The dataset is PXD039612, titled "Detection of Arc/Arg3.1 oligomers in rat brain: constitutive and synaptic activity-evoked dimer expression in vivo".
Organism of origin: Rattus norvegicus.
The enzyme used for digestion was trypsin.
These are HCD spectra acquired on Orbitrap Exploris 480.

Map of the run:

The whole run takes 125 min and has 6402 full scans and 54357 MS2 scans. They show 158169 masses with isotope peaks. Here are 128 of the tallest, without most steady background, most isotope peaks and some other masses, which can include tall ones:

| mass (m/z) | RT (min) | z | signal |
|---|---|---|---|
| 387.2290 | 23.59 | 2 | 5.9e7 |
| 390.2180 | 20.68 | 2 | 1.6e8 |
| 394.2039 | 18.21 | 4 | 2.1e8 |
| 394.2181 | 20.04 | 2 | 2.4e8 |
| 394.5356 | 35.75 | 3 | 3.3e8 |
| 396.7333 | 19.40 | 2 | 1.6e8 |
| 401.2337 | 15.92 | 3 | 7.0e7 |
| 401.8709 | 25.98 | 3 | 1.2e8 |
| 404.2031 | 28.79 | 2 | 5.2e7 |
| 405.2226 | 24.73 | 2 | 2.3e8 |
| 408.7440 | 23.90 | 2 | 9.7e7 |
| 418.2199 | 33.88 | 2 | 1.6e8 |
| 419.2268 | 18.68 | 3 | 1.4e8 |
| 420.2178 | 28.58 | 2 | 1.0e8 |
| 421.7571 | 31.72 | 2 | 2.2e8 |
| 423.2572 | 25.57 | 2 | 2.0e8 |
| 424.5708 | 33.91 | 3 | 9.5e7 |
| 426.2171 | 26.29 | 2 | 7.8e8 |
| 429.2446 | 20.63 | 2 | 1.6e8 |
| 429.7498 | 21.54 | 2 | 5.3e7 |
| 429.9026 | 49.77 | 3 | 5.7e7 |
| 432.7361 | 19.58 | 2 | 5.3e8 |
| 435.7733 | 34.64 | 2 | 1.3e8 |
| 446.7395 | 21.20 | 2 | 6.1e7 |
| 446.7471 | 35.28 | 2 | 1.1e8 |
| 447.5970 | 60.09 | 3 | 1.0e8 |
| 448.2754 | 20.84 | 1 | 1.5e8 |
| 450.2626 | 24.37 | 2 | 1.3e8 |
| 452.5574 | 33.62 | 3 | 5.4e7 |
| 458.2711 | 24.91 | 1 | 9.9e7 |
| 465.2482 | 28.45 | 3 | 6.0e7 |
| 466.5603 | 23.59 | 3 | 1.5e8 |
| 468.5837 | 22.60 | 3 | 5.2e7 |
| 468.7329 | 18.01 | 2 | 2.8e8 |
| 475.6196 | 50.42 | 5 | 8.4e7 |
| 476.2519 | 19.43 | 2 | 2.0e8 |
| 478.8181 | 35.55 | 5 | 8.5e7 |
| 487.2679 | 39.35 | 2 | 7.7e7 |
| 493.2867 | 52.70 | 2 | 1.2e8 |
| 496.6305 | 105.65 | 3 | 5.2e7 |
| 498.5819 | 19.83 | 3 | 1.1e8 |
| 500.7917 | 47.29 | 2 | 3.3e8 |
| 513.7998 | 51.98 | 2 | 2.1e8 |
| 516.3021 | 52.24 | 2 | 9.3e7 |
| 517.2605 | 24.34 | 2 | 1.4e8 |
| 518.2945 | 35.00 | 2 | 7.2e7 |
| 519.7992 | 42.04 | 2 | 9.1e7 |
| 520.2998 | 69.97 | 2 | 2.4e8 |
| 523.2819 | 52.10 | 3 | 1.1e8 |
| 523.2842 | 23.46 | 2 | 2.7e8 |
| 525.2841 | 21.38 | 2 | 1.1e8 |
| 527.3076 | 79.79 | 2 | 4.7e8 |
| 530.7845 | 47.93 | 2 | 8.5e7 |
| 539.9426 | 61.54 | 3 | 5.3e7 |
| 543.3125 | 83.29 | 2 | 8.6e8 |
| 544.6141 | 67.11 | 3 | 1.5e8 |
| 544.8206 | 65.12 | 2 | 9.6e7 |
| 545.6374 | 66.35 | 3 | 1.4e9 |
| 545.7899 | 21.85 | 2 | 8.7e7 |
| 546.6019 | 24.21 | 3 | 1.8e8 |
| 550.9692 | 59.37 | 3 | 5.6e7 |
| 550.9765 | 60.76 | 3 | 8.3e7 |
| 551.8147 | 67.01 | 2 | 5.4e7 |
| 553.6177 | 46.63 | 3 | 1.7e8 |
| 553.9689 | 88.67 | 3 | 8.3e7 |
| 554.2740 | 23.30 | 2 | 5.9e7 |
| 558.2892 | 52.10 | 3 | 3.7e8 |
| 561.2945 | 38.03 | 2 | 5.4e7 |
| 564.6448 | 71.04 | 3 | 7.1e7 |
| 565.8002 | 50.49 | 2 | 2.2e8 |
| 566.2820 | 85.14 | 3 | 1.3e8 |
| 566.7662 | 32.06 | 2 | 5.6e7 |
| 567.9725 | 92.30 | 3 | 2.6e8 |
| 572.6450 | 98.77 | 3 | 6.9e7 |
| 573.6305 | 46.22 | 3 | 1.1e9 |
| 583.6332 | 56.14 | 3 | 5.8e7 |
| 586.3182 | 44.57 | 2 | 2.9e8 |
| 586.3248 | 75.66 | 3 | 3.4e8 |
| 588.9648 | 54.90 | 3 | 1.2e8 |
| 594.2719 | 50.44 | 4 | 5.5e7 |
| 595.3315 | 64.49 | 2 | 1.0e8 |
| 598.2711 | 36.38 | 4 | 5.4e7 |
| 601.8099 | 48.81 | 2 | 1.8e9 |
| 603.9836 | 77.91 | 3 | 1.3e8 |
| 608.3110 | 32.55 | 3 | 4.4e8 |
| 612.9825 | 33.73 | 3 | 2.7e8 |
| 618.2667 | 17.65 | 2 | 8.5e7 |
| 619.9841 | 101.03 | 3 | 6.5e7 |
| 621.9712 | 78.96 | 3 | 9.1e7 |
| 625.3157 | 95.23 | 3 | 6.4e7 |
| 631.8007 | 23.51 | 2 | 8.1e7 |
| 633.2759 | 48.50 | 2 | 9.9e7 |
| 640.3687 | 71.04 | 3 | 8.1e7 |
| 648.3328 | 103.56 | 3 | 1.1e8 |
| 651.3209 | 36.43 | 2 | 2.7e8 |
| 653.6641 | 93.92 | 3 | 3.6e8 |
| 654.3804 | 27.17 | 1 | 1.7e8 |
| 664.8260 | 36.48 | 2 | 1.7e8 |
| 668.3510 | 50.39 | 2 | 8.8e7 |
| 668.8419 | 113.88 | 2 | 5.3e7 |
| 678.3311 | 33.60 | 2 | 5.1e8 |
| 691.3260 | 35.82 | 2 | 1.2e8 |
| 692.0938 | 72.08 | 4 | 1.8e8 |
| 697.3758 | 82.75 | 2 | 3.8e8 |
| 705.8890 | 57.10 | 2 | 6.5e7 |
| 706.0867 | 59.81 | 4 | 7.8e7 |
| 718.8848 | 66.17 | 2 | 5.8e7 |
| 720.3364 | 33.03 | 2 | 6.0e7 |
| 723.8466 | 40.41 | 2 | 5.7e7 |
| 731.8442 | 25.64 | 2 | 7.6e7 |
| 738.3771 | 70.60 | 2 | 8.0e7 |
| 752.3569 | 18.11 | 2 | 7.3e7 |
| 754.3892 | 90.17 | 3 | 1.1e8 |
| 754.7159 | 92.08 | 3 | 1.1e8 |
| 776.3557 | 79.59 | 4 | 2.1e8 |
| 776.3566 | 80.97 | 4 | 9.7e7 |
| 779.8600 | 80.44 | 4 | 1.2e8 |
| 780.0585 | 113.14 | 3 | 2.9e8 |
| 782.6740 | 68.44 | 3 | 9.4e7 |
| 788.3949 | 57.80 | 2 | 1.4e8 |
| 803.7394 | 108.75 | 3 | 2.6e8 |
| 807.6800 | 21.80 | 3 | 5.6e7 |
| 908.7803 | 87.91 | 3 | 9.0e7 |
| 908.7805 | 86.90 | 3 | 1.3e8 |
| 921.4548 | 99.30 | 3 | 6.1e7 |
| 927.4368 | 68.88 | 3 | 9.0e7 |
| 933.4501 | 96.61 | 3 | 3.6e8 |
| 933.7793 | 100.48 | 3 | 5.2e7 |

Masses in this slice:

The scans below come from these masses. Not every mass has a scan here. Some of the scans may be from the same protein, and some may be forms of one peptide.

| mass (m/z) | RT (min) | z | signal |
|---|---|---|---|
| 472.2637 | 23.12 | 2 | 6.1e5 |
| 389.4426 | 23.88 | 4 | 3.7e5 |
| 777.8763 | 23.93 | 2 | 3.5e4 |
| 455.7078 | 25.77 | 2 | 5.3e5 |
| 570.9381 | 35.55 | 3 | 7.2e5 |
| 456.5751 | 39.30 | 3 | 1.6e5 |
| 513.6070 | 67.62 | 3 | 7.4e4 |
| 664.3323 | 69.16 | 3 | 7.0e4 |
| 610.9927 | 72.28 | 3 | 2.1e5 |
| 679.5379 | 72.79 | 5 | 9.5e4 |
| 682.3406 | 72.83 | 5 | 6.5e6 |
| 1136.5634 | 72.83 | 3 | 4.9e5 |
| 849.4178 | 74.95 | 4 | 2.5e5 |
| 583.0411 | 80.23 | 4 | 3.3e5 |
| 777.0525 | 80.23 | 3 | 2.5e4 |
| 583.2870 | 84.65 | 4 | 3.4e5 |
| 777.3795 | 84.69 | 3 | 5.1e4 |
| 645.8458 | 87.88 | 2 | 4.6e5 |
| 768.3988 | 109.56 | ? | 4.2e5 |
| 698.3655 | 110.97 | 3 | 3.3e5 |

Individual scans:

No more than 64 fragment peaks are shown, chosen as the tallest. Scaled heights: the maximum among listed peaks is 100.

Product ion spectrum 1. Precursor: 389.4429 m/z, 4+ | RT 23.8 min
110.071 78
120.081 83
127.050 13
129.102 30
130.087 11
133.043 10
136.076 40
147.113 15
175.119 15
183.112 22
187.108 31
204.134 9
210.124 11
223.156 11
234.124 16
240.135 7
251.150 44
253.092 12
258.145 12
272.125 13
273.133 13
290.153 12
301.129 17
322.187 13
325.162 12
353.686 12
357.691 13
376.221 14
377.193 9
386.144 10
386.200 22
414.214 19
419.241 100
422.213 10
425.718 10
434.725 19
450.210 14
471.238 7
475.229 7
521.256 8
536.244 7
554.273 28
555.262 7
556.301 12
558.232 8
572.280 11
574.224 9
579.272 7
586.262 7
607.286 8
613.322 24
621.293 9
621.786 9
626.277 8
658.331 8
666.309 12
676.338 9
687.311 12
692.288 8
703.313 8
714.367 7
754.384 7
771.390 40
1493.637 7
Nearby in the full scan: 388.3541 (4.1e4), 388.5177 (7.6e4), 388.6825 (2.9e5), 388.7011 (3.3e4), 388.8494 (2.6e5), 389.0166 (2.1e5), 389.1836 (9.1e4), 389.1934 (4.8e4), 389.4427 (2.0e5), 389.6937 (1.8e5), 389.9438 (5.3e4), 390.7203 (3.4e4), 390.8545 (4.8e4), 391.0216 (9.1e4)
Assignment: LHYGTDPGTGHPFR
Conf.: 0.99
Competing matches: -
Peak labels: 175.119 = y1, 322.187 = y2, 419.241 = y3, 210.124 = y3^2, 556.301 = y4, 613.322 = y5, 714.367 = y6, 357.691 = y6^2, 771.390 = y7, 386.200 = y7^2, 434.725 = y8^2, 290.153 = y8^3, 251.150 = b2, 414.214 = b3, 471.238 = b4, 572.280 = b5, 687.311 = b6, 377.193 = y7-H2O^2, 425.718 = y8-H2O^2, 554.273 = b5-H2O, 223.156 = a2, 273.133 = int. HY-CO, 301.129 = int. HY, 450.210 = int. PGTGH, 110.071 = imm. H, 120.081 = imm. F, 136.076 = imm. Y

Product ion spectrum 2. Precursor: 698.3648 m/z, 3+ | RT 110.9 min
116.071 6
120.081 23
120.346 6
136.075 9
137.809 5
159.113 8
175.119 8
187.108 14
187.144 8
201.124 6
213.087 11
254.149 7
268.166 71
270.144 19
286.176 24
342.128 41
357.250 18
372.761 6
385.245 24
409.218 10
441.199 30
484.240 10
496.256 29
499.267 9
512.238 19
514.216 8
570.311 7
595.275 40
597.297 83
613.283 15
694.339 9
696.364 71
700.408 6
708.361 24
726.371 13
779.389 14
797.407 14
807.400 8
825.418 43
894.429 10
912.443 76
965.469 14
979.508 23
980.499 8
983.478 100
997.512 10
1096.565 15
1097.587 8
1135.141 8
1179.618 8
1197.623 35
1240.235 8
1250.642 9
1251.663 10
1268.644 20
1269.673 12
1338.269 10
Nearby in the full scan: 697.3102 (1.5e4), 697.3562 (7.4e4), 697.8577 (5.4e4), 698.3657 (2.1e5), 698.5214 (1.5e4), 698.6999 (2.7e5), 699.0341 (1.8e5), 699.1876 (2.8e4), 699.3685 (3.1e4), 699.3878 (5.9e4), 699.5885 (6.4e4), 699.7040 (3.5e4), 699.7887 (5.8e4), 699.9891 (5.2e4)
Assignment: VSVVPDEVATIASEVTSFSR
Conf.: 0.99
Competing matches: -
Peak labels: 175.119 = y1, 409.218 = y3, 496.256 = y4, 597.297 = y5, 696.364 = y6, 825.418 = y7, 912.443 = y8, 983.478 = y9, 1096.565 = y10, 1197.623 = y11, 1268.644 = y12, 187.108 = b2, 286.176 = b3, 385.245 = b4, 726.371 = b7, 997.512 = b10, 807.400 = y7-H2O, 894.429 = y8-H2O, 965.469 = y9-H2O, 1179.618 = y11-H2O, 268.166 = b3-H2O, 708.361 = b7-H2O, 979.508 = b10-H2O, 1250.642 = b13-H2O, 159.113 = a2, 357.250 = a4, 201.124 = int. VT, 213.087 = int. PD, 342.128 = int. PDE, 441.199 = int. VPDE, 512.238 = int. PDEVA, 613.283 = int. PDEVAT, 120.081 = imm. F

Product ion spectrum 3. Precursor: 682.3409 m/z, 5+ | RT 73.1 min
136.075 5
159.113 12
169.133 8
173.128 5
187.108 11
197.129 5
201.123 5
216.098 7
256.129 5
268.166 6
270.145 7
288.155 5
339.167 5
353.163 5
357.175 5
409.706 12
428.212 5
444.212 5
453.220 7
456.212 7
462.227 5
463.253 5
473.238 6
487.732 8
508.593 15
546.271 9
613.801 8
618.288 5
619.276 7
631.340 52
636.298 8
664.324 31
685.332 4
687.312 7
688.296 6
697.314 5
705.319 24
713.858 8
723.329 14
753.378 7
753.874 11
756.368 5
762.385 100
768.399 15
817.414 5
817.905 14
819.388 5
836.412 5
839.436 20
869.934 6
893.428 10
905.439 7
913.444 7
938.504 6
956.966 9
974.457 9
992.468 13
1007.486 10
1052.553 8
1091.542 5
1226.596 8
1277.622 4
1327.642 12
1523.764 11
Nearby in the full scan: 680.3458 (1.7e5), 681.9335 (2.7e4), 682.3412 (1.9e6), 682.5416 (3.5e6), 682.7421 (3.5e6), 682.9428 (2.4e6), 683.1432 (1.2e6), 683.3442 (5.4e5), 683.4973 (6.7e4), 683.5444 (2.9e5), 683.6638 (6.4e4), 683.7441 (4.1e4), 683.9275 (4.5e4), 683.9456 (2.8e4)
Assignment: QSSGLYSLSSVVSVTSSSQPVTC[Propionamide]NVAHPATNTK
Conf.: 0.90
Competing matches: -
Peak labels: 463.253 = y4, 631.340 = y6, 768.399 = y7, 839.436 = y8, 938.504 = y9, 1052.553 = y10, 1226.596 = y11, 613.801 = y11^2, 1327.642 = y12, 664.324 = y12^2, 713.858 = y13^2, 1523.764 = y14, 762.385 = y14^2, 508.593 = y14^3, 869.934 = y16^2, 913.444 = y17^2, 956.966 = y18^2, 1007.486 = y19^2, 216.098 = b2, 473.238 = b5, 636.298 = b6, 723.329 = b7, 836.412 = b8, 753.378 = y14-H2O^2, 753.874 = y14-NH3^2, 817.414 = y15-H2O^2, 817.905 = y15-NH3^2, 456.212 = b5-NH3, 618.288 = b6-H2O, 619.276 = b6-NH3, 705.319 = b7-H2O, 819.388 = b8-NH3, 905.439 = b9-H2O, 992.468 = b10-H2O, 1091.542 = b11-H2O, 159.113 = int. SV-CO, 169.133 = int. PV-CO, 173.128 = int. SL-CO, 187.108 = int. SV, 197.129 = int. PV, 201.123 = int. SL, 270.145 = int. PAT, 288.155 = int. SLS, 685.332 = int. PVTC[Propionamide]NV, 136.075 = imm. Y

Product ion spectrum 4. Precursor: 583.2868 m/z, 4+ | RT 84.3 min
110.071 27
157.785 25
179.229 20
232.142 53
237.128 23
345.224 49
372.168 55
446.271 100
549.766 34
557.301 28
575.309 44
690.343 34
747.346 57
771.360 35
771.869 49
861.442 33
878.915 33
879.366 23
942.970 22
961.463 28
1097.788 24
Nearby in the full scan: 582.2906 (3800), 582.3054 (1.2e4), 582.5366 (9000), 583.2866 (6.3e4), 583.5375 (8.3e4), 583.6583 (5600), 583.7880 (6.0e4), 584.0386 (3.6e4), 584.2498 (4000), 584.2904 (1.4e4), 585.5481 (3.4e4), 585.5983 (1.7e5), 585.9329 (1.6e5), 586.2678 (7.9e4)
Assignment: YAHLFDLC[Carbamidomethyl]LVHN[Deamidated]GVDETLGR
Conf.: 0.95
Competing matches: -
Peak labels: 232.142 = y2, 345.224 = y3, 446.271 = y4, 575.309 = y5, 690.343 = y6, 961.463 = y9, 549.766 = y10^2, 372.168 = b3, 747.346 = b6, 771.360 = b13^2, 557.301 = y5-H2O, 110.071 = imm. H

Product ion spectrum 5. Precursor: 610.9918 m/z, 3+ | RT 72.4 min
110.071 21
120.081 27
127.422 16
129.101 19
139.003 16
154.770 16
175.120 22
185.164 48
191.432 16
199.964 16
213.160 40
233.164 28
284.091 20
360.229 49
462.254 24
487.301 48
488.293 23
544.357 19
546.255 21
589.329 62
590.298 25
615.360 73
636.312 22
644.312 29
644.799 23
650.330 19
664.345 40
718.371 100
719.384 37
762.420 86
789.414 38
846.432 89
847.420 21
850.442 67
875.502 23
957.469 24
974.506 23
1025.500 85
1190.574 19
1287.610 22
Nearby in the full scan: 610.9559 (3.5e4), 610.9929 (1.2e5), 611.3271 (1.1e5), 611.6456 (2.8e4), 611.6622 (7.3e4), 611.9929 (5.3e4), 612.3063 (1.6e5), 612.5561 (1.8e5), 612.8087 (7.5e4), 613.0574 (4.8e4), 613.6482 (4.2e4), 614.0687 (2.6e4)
Assignment: IVFIAPTDQGAETEALR
Conf.: 0.99
Competing matches: -
Peak labels: 175.120 = y1, 589.329 = y5, 718.371 = y6, 789.414 = y7, 846.432 = y8, 974.506 = y9, 1190.574 = y11, 1287.610 = y12, 644.312 = y12^2, 213.160 = b2, 360.229 = b3, 544.357 = b5, 957.469 = y9-NH3, 850.442 = y16-H2O^2, 185.164 = a2, 120.081 = imm. F

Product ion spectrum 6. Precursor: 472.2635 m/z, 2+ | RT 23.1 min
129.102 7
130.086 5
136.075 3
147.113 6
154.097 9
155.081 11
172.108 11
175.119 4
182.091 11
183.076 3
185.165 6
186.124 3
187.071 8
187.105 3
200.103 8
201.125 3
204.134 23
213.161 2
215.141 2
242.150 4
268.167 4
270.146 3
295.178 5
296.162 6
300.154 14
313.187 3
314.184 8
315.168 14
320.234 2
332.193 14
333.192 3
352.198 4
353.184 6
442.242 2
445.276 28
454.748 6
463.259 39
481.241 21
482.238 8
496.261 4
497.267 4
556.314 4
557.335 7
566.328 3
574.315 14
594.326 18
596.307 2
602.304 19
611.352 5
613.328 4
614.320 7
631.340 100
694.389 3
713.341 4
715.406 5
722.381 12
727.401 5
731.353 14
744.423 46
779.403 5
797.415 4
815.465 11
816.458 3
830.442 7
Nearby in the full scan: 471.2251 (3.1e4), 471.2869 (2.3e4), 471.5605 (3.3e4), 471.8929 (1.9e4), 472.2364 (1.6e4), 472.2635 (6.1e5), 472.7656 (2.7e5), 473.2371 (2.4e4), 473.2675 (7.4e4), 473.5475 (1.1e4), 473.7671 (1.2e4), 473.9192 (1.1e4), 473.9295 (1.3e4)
Assignment: QALGELQGK
Conf.: 0.99
Competing matches: -
Peak labels: 147.113 = y1, 204.134 = y2, 332.193 = y3, 445.276 = y4, 574.315 = y5, 631.340 = y6, 744.423 = y7, 815.465 = y8, 200.103 = b2, 313.187 = b3, 797.415 = b8, 129.102 = y1-H2O, 130.086 = y1-NH3, 186.124 = y2-H2O, 187.105 = y2-NH3, 314.184 = y3-H2O, 315.168 = y3-NH3, 556.314 = y5-H2O, 613.328 = y6-H2O, 614.320 = y6-NH3, 727.401 = y7-NH3, 182.091 = b2-H2O, 183.076 = b2-NH3, 295.178 = b3-H2O, 296.162 = b3-NH3, 352.198 = b4-H2O, 353.184 = b4-NH3, 481.241 = b5-H2O, 594.326 = b6-H2O, 722.381 = b7-H2O, 779.403 = b8-H2O, 172.108 = a2, 463.259 = p-H2O^2, 187.071 = int. GE, 242.150 = int. LQ, 300.154 = int. LGE

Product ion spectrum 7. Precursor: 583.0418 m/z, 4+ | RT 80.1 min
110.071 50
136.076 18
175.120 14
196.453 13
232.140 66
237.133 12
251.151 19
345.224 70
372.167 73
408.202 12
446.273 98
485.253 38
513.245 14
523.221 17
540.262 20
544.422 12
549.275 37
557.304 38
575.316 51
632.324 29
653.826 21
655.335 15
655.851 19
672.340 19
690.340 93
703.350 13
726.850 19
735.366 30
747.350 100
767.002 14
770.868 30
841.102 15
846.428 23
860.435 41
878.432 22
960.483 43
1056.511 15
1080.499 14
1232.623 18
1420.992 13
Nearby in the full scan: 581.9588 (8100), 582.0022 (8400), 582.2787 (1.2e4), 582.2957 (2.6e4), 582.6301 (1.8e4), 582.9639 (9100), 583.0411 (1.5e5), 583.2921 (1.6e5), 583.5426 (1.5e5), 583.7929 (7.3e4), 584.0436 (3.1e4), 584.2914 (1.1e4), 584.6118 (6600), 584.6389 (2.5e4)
Against scan 4, this peptide measures about 0.98 Da lighter. Shared peaks include scan 4's b3, b6, y2, y3, y4, y5 and y6. Moved by the same mass, divided by the ion's charge: that scan's b13^2 to 770.868, y9 to 960.483, y10^2 to 549.275.
Assignment: YAHLFDLC[Carbamidomethyl]LVHNGVDETLGR
Conf.: 0.99
Competing matches: -
Peak labels: 175.120 = y1, 232.140 = y2, 345.224 = y3, 446.273 = y4, 575.316 = y5, 690.340 = y6, 846.428 = y8, 960.483 = y9, 549.275 = y10^2, 655.335 = y12^2, 735.366 = y13^2, 372.167 = b3, 485.253 = b4, 632.324 = b5, 747.350 = b6, 860.435 = b7, 1232.623 = b10, 770.868 = b13^2, 557.304 = y5-H2O, 672.340 = y6-H2O, 1080.499 = y10-NH3, 540.262 = y10-H2O^2, 726.850 = y13-NH3^2, 251.151 = int. HL, 408.202 = int. VHNG, 513.245 = int. HLFD, 110.071 = imm. H, 136.076 = imm. Y

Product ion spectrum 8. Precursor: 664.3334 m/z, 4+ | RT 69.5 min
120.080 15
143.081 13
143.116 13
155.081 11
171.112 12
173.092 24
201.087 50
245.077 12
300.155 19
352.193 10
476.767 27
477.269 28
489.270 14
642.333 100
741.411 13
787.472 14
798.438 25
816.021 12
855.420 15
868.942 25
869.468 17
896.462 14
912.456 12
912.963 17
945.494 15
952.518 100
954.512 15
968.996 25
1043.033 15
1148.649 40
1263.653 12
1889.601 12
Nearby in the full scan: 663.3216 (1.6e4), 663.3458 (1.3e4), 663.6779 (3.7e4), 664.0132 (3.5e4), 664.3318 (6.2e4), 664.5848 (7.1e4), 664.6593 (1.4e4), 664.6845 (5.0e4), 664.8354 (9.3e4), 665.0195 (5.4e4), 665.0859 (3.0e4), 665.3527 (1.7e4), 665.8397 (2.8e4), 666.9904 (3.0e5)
Assignment: no peptide assigned

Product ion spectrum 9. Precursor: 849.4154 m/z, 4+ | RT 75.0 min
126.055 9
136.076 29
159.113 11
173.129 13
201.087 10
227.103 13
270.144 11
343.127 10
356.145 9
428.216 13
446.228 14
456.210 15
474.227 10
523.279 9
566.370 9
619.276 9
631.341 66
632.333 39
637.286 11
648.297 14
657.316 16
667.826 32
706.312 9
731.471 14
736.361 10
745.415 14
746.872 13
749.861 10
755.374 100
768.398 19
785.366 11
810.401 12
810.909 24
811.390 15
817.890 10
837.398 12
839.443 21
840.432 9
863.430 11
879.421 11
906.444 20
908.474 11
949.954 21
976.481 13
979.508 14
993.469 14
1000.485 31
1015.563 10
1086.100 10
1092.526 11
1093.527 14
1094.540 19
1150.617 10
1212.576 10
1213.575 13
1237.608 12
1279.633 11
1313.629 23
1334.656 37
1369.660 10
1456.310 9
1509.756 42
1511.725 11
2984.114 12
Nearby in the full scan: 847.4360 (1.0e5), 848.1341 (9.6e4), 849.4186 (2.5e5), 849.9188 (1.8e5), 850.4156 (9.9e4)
Compared with scan 3, the neutral mass is about 13.04 Da lighter. The peaks in common include that scan's y6, y7 and y8.
Assignment: Q[Deamidated]SSGLYSLSSVVSVTSSSQPVTC[Carbamidomethyl]NVAHPATNTK
Conf.: 0.90
Competing matches: -
Peak labels: 631.341 = y6, 768.398 = y7, 839.443 = y8, 1212.576 = y11, 1313.629 = y12, 657.316 = y12^2, 1509.756 = y14, 755.374 = y14^2, 906.444 = y17^2, 949.954 = y18^2, 1000.485 = y19^2, 1093.527 = y21^2, 1279.633 = y25^2, 474.227 = b5, 637.286 = b6, 837.398 = b8, 446.228 = y4-NH3, 746.872 = y14-NH3^2, 810.401 = y15-H2O^2, 810.909 = y15-NH3^2, 343.127 = b4-H2O, 456.210 = b5-H2O, 619.276 = b6-H2O, 706.312 = b7-H2O, 993.469 = b10-H2O, 1092.526 = b11-H2O, 270.144 = int. PAT, 136.076 = imm. Y, 1213.575 = y11 M+1

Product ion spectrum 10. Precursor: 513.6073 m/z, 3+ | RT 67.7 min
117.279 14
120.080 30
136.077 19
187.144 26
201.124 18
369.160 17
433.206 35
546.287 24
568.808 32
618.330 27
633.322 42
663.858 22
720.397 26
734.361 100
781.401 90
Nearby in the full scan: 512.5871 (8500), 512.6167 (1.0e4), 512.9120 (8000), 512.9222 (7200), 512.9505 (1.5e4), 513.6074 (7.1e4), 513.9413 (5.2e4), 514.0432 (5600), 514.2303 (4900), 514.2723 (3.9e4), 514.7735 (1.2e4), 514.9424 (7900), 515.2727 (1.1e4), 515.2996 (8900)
Assignment: TLYLQSVTSIEER
Conf.: 0.90
Competing matches: -
Peak labels: 433.206 = y3, 546.287 = y4, 633.322 = y5, 734.361 = y6, 187.144 = a2, 201.124 = int. VT, 136.077 = imm. Y

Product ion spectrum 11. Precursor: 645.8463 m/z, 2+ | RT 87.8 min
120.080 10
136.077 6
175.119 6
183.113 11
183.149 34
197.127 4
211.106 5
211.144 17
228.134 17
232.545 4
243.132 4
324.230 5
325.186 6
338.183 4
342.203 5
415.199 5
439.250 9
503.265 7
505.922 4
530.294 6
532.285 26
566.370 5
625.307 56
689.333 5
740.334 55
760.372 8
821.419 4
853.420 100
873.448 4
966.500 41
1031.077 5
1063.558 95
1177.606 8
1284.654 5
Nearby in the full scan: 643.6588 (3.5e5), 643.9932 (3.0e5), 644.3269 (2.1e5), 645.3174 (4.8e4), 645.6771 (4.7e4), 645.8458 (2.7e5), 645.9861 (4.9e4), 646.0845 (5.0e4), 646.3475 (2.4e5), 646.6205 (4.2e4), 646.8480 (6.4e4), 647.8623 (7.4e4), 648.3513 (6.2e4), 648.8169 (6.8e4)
Assignment: INPLLDWTYR
Conf.: 0.99
Competing matches: -
Peak labels: 175.119 = y1, 338.183 = y2, 625.307 = y4, 740.334 = y5, 853.420 = y6, 966.500 = y7, 1063.558 = y8, 532.285 = y8^2, 1177.606 = y9, 228.134 = b2, 325.186 = b3, 211.106 = b2-NH3, 183.149 = int. PL-CO, 211.144 = int. PL, 324.230 = int. PLL, 342.203 = int. LLD, 415.199 = int. LDW, 136.077 = imm. Y

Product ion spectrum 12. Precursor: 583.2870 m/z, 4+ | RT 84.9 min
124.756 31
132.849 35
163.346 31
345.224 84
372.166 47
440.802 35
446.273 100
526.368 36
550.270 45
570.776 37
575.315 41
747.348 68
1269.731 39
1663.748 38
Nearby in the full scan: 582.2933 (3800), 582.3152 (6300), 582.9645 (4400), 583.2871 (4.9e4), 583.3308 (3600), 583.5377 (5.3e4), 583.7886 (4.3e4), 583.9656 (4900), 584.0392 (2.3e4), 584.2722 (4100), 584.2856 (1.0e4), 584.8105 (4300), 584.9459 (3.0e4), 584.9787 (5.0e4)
Same precursor as scan 4. The peaks in common include that scan's b3, b6, y3, y4 and y5.
Assignment: YAHLFDLC[Carbamidomethyl]LVHN[Deamidated]GVDETLGR
Conf.: 0.90
Competing matches: -
Peak labels: 345.224 = y3, 446.273 = y4, 575.315 = y5, 372.166 = b3, 747.348 = b6

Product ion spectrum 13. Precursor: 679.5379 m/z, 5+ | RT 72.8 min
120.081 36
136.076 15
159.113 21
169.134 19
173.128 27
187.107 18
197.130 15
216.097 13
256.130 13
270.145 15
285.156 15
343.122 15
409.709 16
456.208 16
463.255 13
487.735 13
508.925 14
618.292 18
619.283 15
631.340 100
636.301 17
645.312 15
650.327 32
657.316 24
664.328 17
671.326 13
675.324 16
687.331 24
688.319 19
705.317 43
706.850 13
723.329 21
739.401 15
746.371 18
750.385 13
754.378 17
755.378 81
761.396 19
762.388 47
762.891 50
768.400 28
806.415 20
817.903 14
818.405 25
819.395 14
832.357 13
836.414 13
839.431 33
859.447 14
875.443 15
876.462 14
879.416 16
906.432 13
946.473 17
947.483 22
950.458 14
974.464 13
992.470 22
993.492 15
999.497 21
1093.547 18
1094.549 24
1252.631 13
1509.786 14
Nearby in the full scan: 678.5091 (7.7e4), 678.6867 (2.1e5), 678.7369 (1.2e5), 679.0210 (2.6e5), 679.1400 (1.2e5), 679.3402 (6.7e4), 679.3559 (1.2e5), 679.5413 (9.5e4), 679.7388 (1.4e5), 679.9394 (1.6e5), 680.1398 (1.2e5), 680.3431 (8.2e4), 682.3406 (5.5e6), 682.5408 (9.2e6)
Compared with scan 9, the neutral mass is about 0.98 Da lighter. The peaks in common include scan 9's y6, y7, y8, y12^2, y14^2, y17^2 and y21^2. Moved by the same mass: scan 9's b6 to 636.301, b8 to 836.414.
Assignment: QSSGLYSLSSVVSVTSSSQPVTC[Carbamidomethyl]NVAHPATNTK
Conf.: 0.99
Competing matches: -
Peak labels: 463.255 = y4, 631.340 = y6, 768.400 = y7, 839.431 = y8, 657.316 = y12^2, 706.850 = y13^2, 755.378 = y14^2, 819.395 = y15^2, 906.432 = y17^2, 1093.547 = y21^2, 762.388 = y22^3, 974.464 = y28^3, 216.097 = b2, 636.301 = b6, 723.329 = b7, 836.414 = b8, 750.385 = y7-H2O, 746.371 = y14-H2O^2, 343.122 = b4-NH3, 456.208 = b5-NH3, 618.292 = b6-H2O, 619.283 = b6-NH3, 705.317 = b7-H2O, 818.405 = b8-H2O, 992.470 = b10-H2O, 159.113 = int. SV-CO, 169.134 = int. PV-CO, 187.107 = int. SV, 197.130 = int. PV, 270.145 = int. PAT, 136.076 = imm. Y
Probably co-isolated: LGNTQGVISAFSTIM[Oxidation]SVHR (3+, m/z 678.69): 285.156 = b3, 645.312 = y5, 859.447 = y7, 946.473 = y8

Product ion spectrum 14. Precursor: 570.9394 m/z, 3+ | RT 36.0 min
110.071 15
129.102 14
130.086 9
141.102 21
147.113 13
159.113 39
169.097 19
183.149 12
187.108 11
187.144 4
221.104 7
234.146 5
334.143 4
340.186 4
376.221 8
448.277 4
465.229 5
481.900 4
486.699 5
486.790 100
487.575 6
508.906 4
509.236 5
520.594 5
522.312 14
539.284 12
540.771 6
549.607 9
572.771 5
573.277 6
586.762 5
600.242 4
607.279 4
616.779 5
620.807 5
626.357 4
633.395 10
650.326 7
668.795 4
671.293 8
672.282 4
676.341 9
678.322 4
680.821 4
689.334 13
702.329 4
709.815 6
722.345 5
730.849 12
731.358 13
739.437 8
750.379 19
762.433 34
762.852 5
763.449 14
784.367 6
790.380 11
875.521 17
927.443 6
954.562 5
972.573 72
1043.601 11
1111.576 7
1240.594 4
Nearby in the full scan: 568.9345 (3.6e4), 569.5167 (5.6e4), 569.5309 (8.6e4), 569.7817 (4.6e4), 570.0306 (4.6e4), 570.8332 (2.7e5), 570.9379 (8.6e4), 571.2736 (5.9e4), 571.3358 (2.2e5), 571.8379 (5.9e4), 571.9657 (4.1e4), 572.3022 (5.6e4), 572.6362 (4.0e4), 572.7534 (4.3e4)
Assignment: SVM[Oxidation]HEALHNHYTQK
Conf.: 0.99
Competing matches: -
Peak labels: 147.113 = y1, 376.221 = y3, 539.284 = y4, 676.341 = y5, 790.380 = y6, 927.443 = y7, 1111.576 = y9, 1240.594 = y10, 620.807 = y10^2, 689.334 = y11^2, 762.852 = y12^2, 508.906 = y12^3, 187.108 = b2, 334.143 = b3, 600.242 = b5, 671.293 = b6, 784.367 = b7, 586.762 = b10^2, 129.102 = y1-H2O, 130.086 = y1-NH3, 680.821 = y11-NH3^2, 169.097 = b2-H2O, 607.279 = b6-CH4SO, 509.236 = b9-H2O^2, 709.815 = b12-H2O^2, 159.113 = a2, 549.607 = p-CH4SO^3, 110.071 = imm. H

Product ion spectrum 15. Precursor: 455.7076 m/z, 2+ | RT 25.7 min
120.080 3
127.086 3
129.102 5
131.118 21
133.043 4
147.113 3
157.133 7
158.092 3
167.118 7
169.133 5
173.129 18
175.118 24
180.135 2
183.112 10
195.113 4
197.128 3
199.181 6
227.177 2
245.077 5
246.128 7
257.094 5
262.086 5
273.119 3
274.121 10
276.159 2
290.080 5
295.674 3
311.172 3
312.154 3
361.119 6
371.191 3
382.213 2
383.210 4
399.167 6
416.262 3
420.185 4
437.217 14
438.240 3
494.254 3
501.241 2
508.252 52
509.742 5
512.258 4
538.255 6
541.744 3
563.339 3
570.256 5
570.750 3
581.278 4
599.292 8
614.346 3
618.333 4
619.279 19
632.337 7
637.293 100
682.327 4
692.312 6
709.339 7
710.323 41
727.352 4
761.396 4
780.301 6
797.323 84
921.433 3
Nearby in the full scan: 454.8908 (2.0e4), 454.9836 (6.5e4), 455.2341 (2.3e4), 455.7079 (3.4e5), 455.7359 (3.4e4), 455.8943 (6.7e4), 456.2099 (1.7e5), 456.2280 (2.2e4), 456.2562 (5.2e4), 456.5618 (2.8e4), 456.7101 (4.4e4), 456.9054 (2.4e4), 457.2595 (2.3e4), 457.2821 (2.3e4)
Assignment: LC[Carbamidomethyl]EAFDR
Conf.: 0.99
Competing matches: -
Peak labels: 175.118 = y1, 437.217 = y3, 508.252 = y4, 637.293 = y5, 797.323 = y6, 399.167 = y6^2, 274.121 = b2, 158.092 = y1-NH3, 273.119 = y2-NH3, 420.185 = y3-NH3, 619.279 = y5-H2O, 780.301 = y6-NH3, 246.128 = a2, 262.086 = int. C[Carbamidomethyl]E-CO, 290.080 = int. C[Carbamidomethyl]E, 361.119 = int. C[Carbamidomethyl]EA, 120.080 = imm. F, 133.043 = imm. C(cam)

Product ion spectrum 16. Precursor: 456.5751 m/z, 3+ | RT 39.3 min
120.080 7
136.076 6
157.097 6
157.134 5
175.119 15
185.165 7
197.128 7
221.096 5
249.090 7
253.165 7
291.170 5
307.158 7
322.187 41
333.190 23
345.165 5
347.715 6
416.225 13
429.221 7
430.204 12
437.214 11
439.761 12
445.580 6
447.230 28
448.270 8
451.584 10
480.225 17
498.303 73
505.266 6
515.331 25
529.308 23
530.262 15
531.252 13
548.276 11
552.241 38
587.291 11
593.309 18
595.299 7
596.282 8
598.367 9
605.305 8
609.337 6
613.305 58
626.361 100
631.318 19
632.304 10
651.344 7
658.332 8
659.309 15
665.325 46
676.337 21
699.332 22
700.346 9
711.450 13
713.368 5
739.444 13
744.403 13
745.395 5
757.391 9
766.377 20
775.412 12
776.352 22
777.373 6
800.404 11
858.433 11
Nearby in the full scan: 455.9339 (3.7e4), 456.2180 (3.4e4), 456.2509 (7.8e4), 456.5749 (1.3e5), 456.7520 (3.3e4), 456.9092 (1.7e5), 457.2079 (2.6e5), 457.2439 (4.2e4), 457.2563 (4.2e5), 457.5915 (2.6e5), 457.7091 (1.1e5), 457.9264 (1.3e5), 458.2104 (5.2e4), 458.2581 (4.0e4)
Assignment: HPQLEAVLM[Oxidation]GTR
Conf.: 0.99
Competing matches: -
Peak labels: 175.119 = y1, 333.190 = y3, 480.225 = y4, 593.309 = y5, 605.305 = b5, 676.337 = b6, 775.412 = b7, 416.225 = y4-CH4SO, 529.308 = y5-CH4SO, 345.165 = b3-H2O, 587.291 = b5-H2O, 658.332 = b6-H2O

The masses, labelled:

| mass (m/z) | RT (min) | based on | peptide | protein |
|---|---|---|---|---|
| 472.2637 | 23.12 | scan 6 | QALGELQGK | FAD synthase (A6J6F7) |
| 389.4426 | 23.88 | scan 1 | LHYGTDPGTGHPFR | FAD synthase (A6J6F7) |
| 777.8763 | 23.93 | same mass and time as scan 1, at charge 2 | LHYGTDPGTGHPFR | FAD synthase (A6J6F7) |
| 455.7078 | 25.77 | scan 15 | LC[Carbamidomethyl]EAFDR | Mpp1 |
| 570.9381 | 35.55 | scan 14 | SVM[Oxidation]HEALHNHYTQK | - |
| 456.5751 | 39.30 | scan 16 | HPQLEAVLM[Oxidation]GTR | FAD synthase (A6J6F7) |
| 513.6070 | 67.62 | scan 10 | TLYLQSVTSIEER | Uba3 |
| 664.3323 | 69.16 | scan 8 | unknown | - |
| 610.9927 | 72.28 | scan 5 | IVFIAPTDQGAETEALR | Mpp1 |
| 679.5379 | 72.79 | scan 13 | QSSGLYSLSSVVSVTSSSQPVTC[Carbamidomethyl]NVAHPATNTK | - |
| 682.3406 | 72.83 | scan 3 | QSSGLYSLSSVVSVTSSSQPVTC[Propionamide]NVAHPATNTK | - |
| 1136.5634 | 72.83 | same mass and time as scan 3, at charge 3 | QSSGLYSLSSVVSVTSSSQPVTC[Propionamide]NVAHPATNTK | - |
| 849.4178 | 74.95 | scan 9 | Q[Deamidated]SSGLYSLSSVVSVTSSSQPVTC[Carbamidomethyl]NVAHPATNTK | - |
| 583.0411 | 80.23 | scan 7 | YAHLFDLC[Carbamidomethyl]LVHNGVDETLGR | Mpp1 |
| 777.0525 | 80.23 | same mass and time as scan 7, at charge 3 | YAHLFDLC[Carbamidomethyl]LVHNGVDETLGR | Mpp1 |
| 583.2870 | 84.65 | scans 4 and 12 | YAHLFDLC[Carbamidomethyl]LVHN[Deamidated]GVDETLGR | Mpp1 |
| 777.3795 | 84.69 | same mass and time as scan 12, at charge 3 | YAHLFDLC[Carbamidomethyl]LVHN[Deamidated]GVDETLGR | Mpp1 |
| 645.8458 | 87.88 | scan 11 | INPLLDWTYR | FAD synthase (A6J6F7) |
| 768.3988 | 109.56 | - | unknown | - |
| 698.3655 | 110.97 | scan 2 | VSVVPDEVATIASEVTSFSR | FAD synthase (A6J6F7) |

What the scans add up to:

- Scans 1, 2, 6, 11 and 16: 5 peptides of FAD synthase (rCG_62600, A6J6F7). These scans cover residues 52-71, 132-145, 372-392 and 417-426 of its 552 residues.
- Scans 4, 5, 7, 12 and 15: 3 peptides of 55 kDa erythrocyte membrane protein (Mpp1, Q6F6B2). These scans cover residues 398-414 and 427-453 of its 467 residues.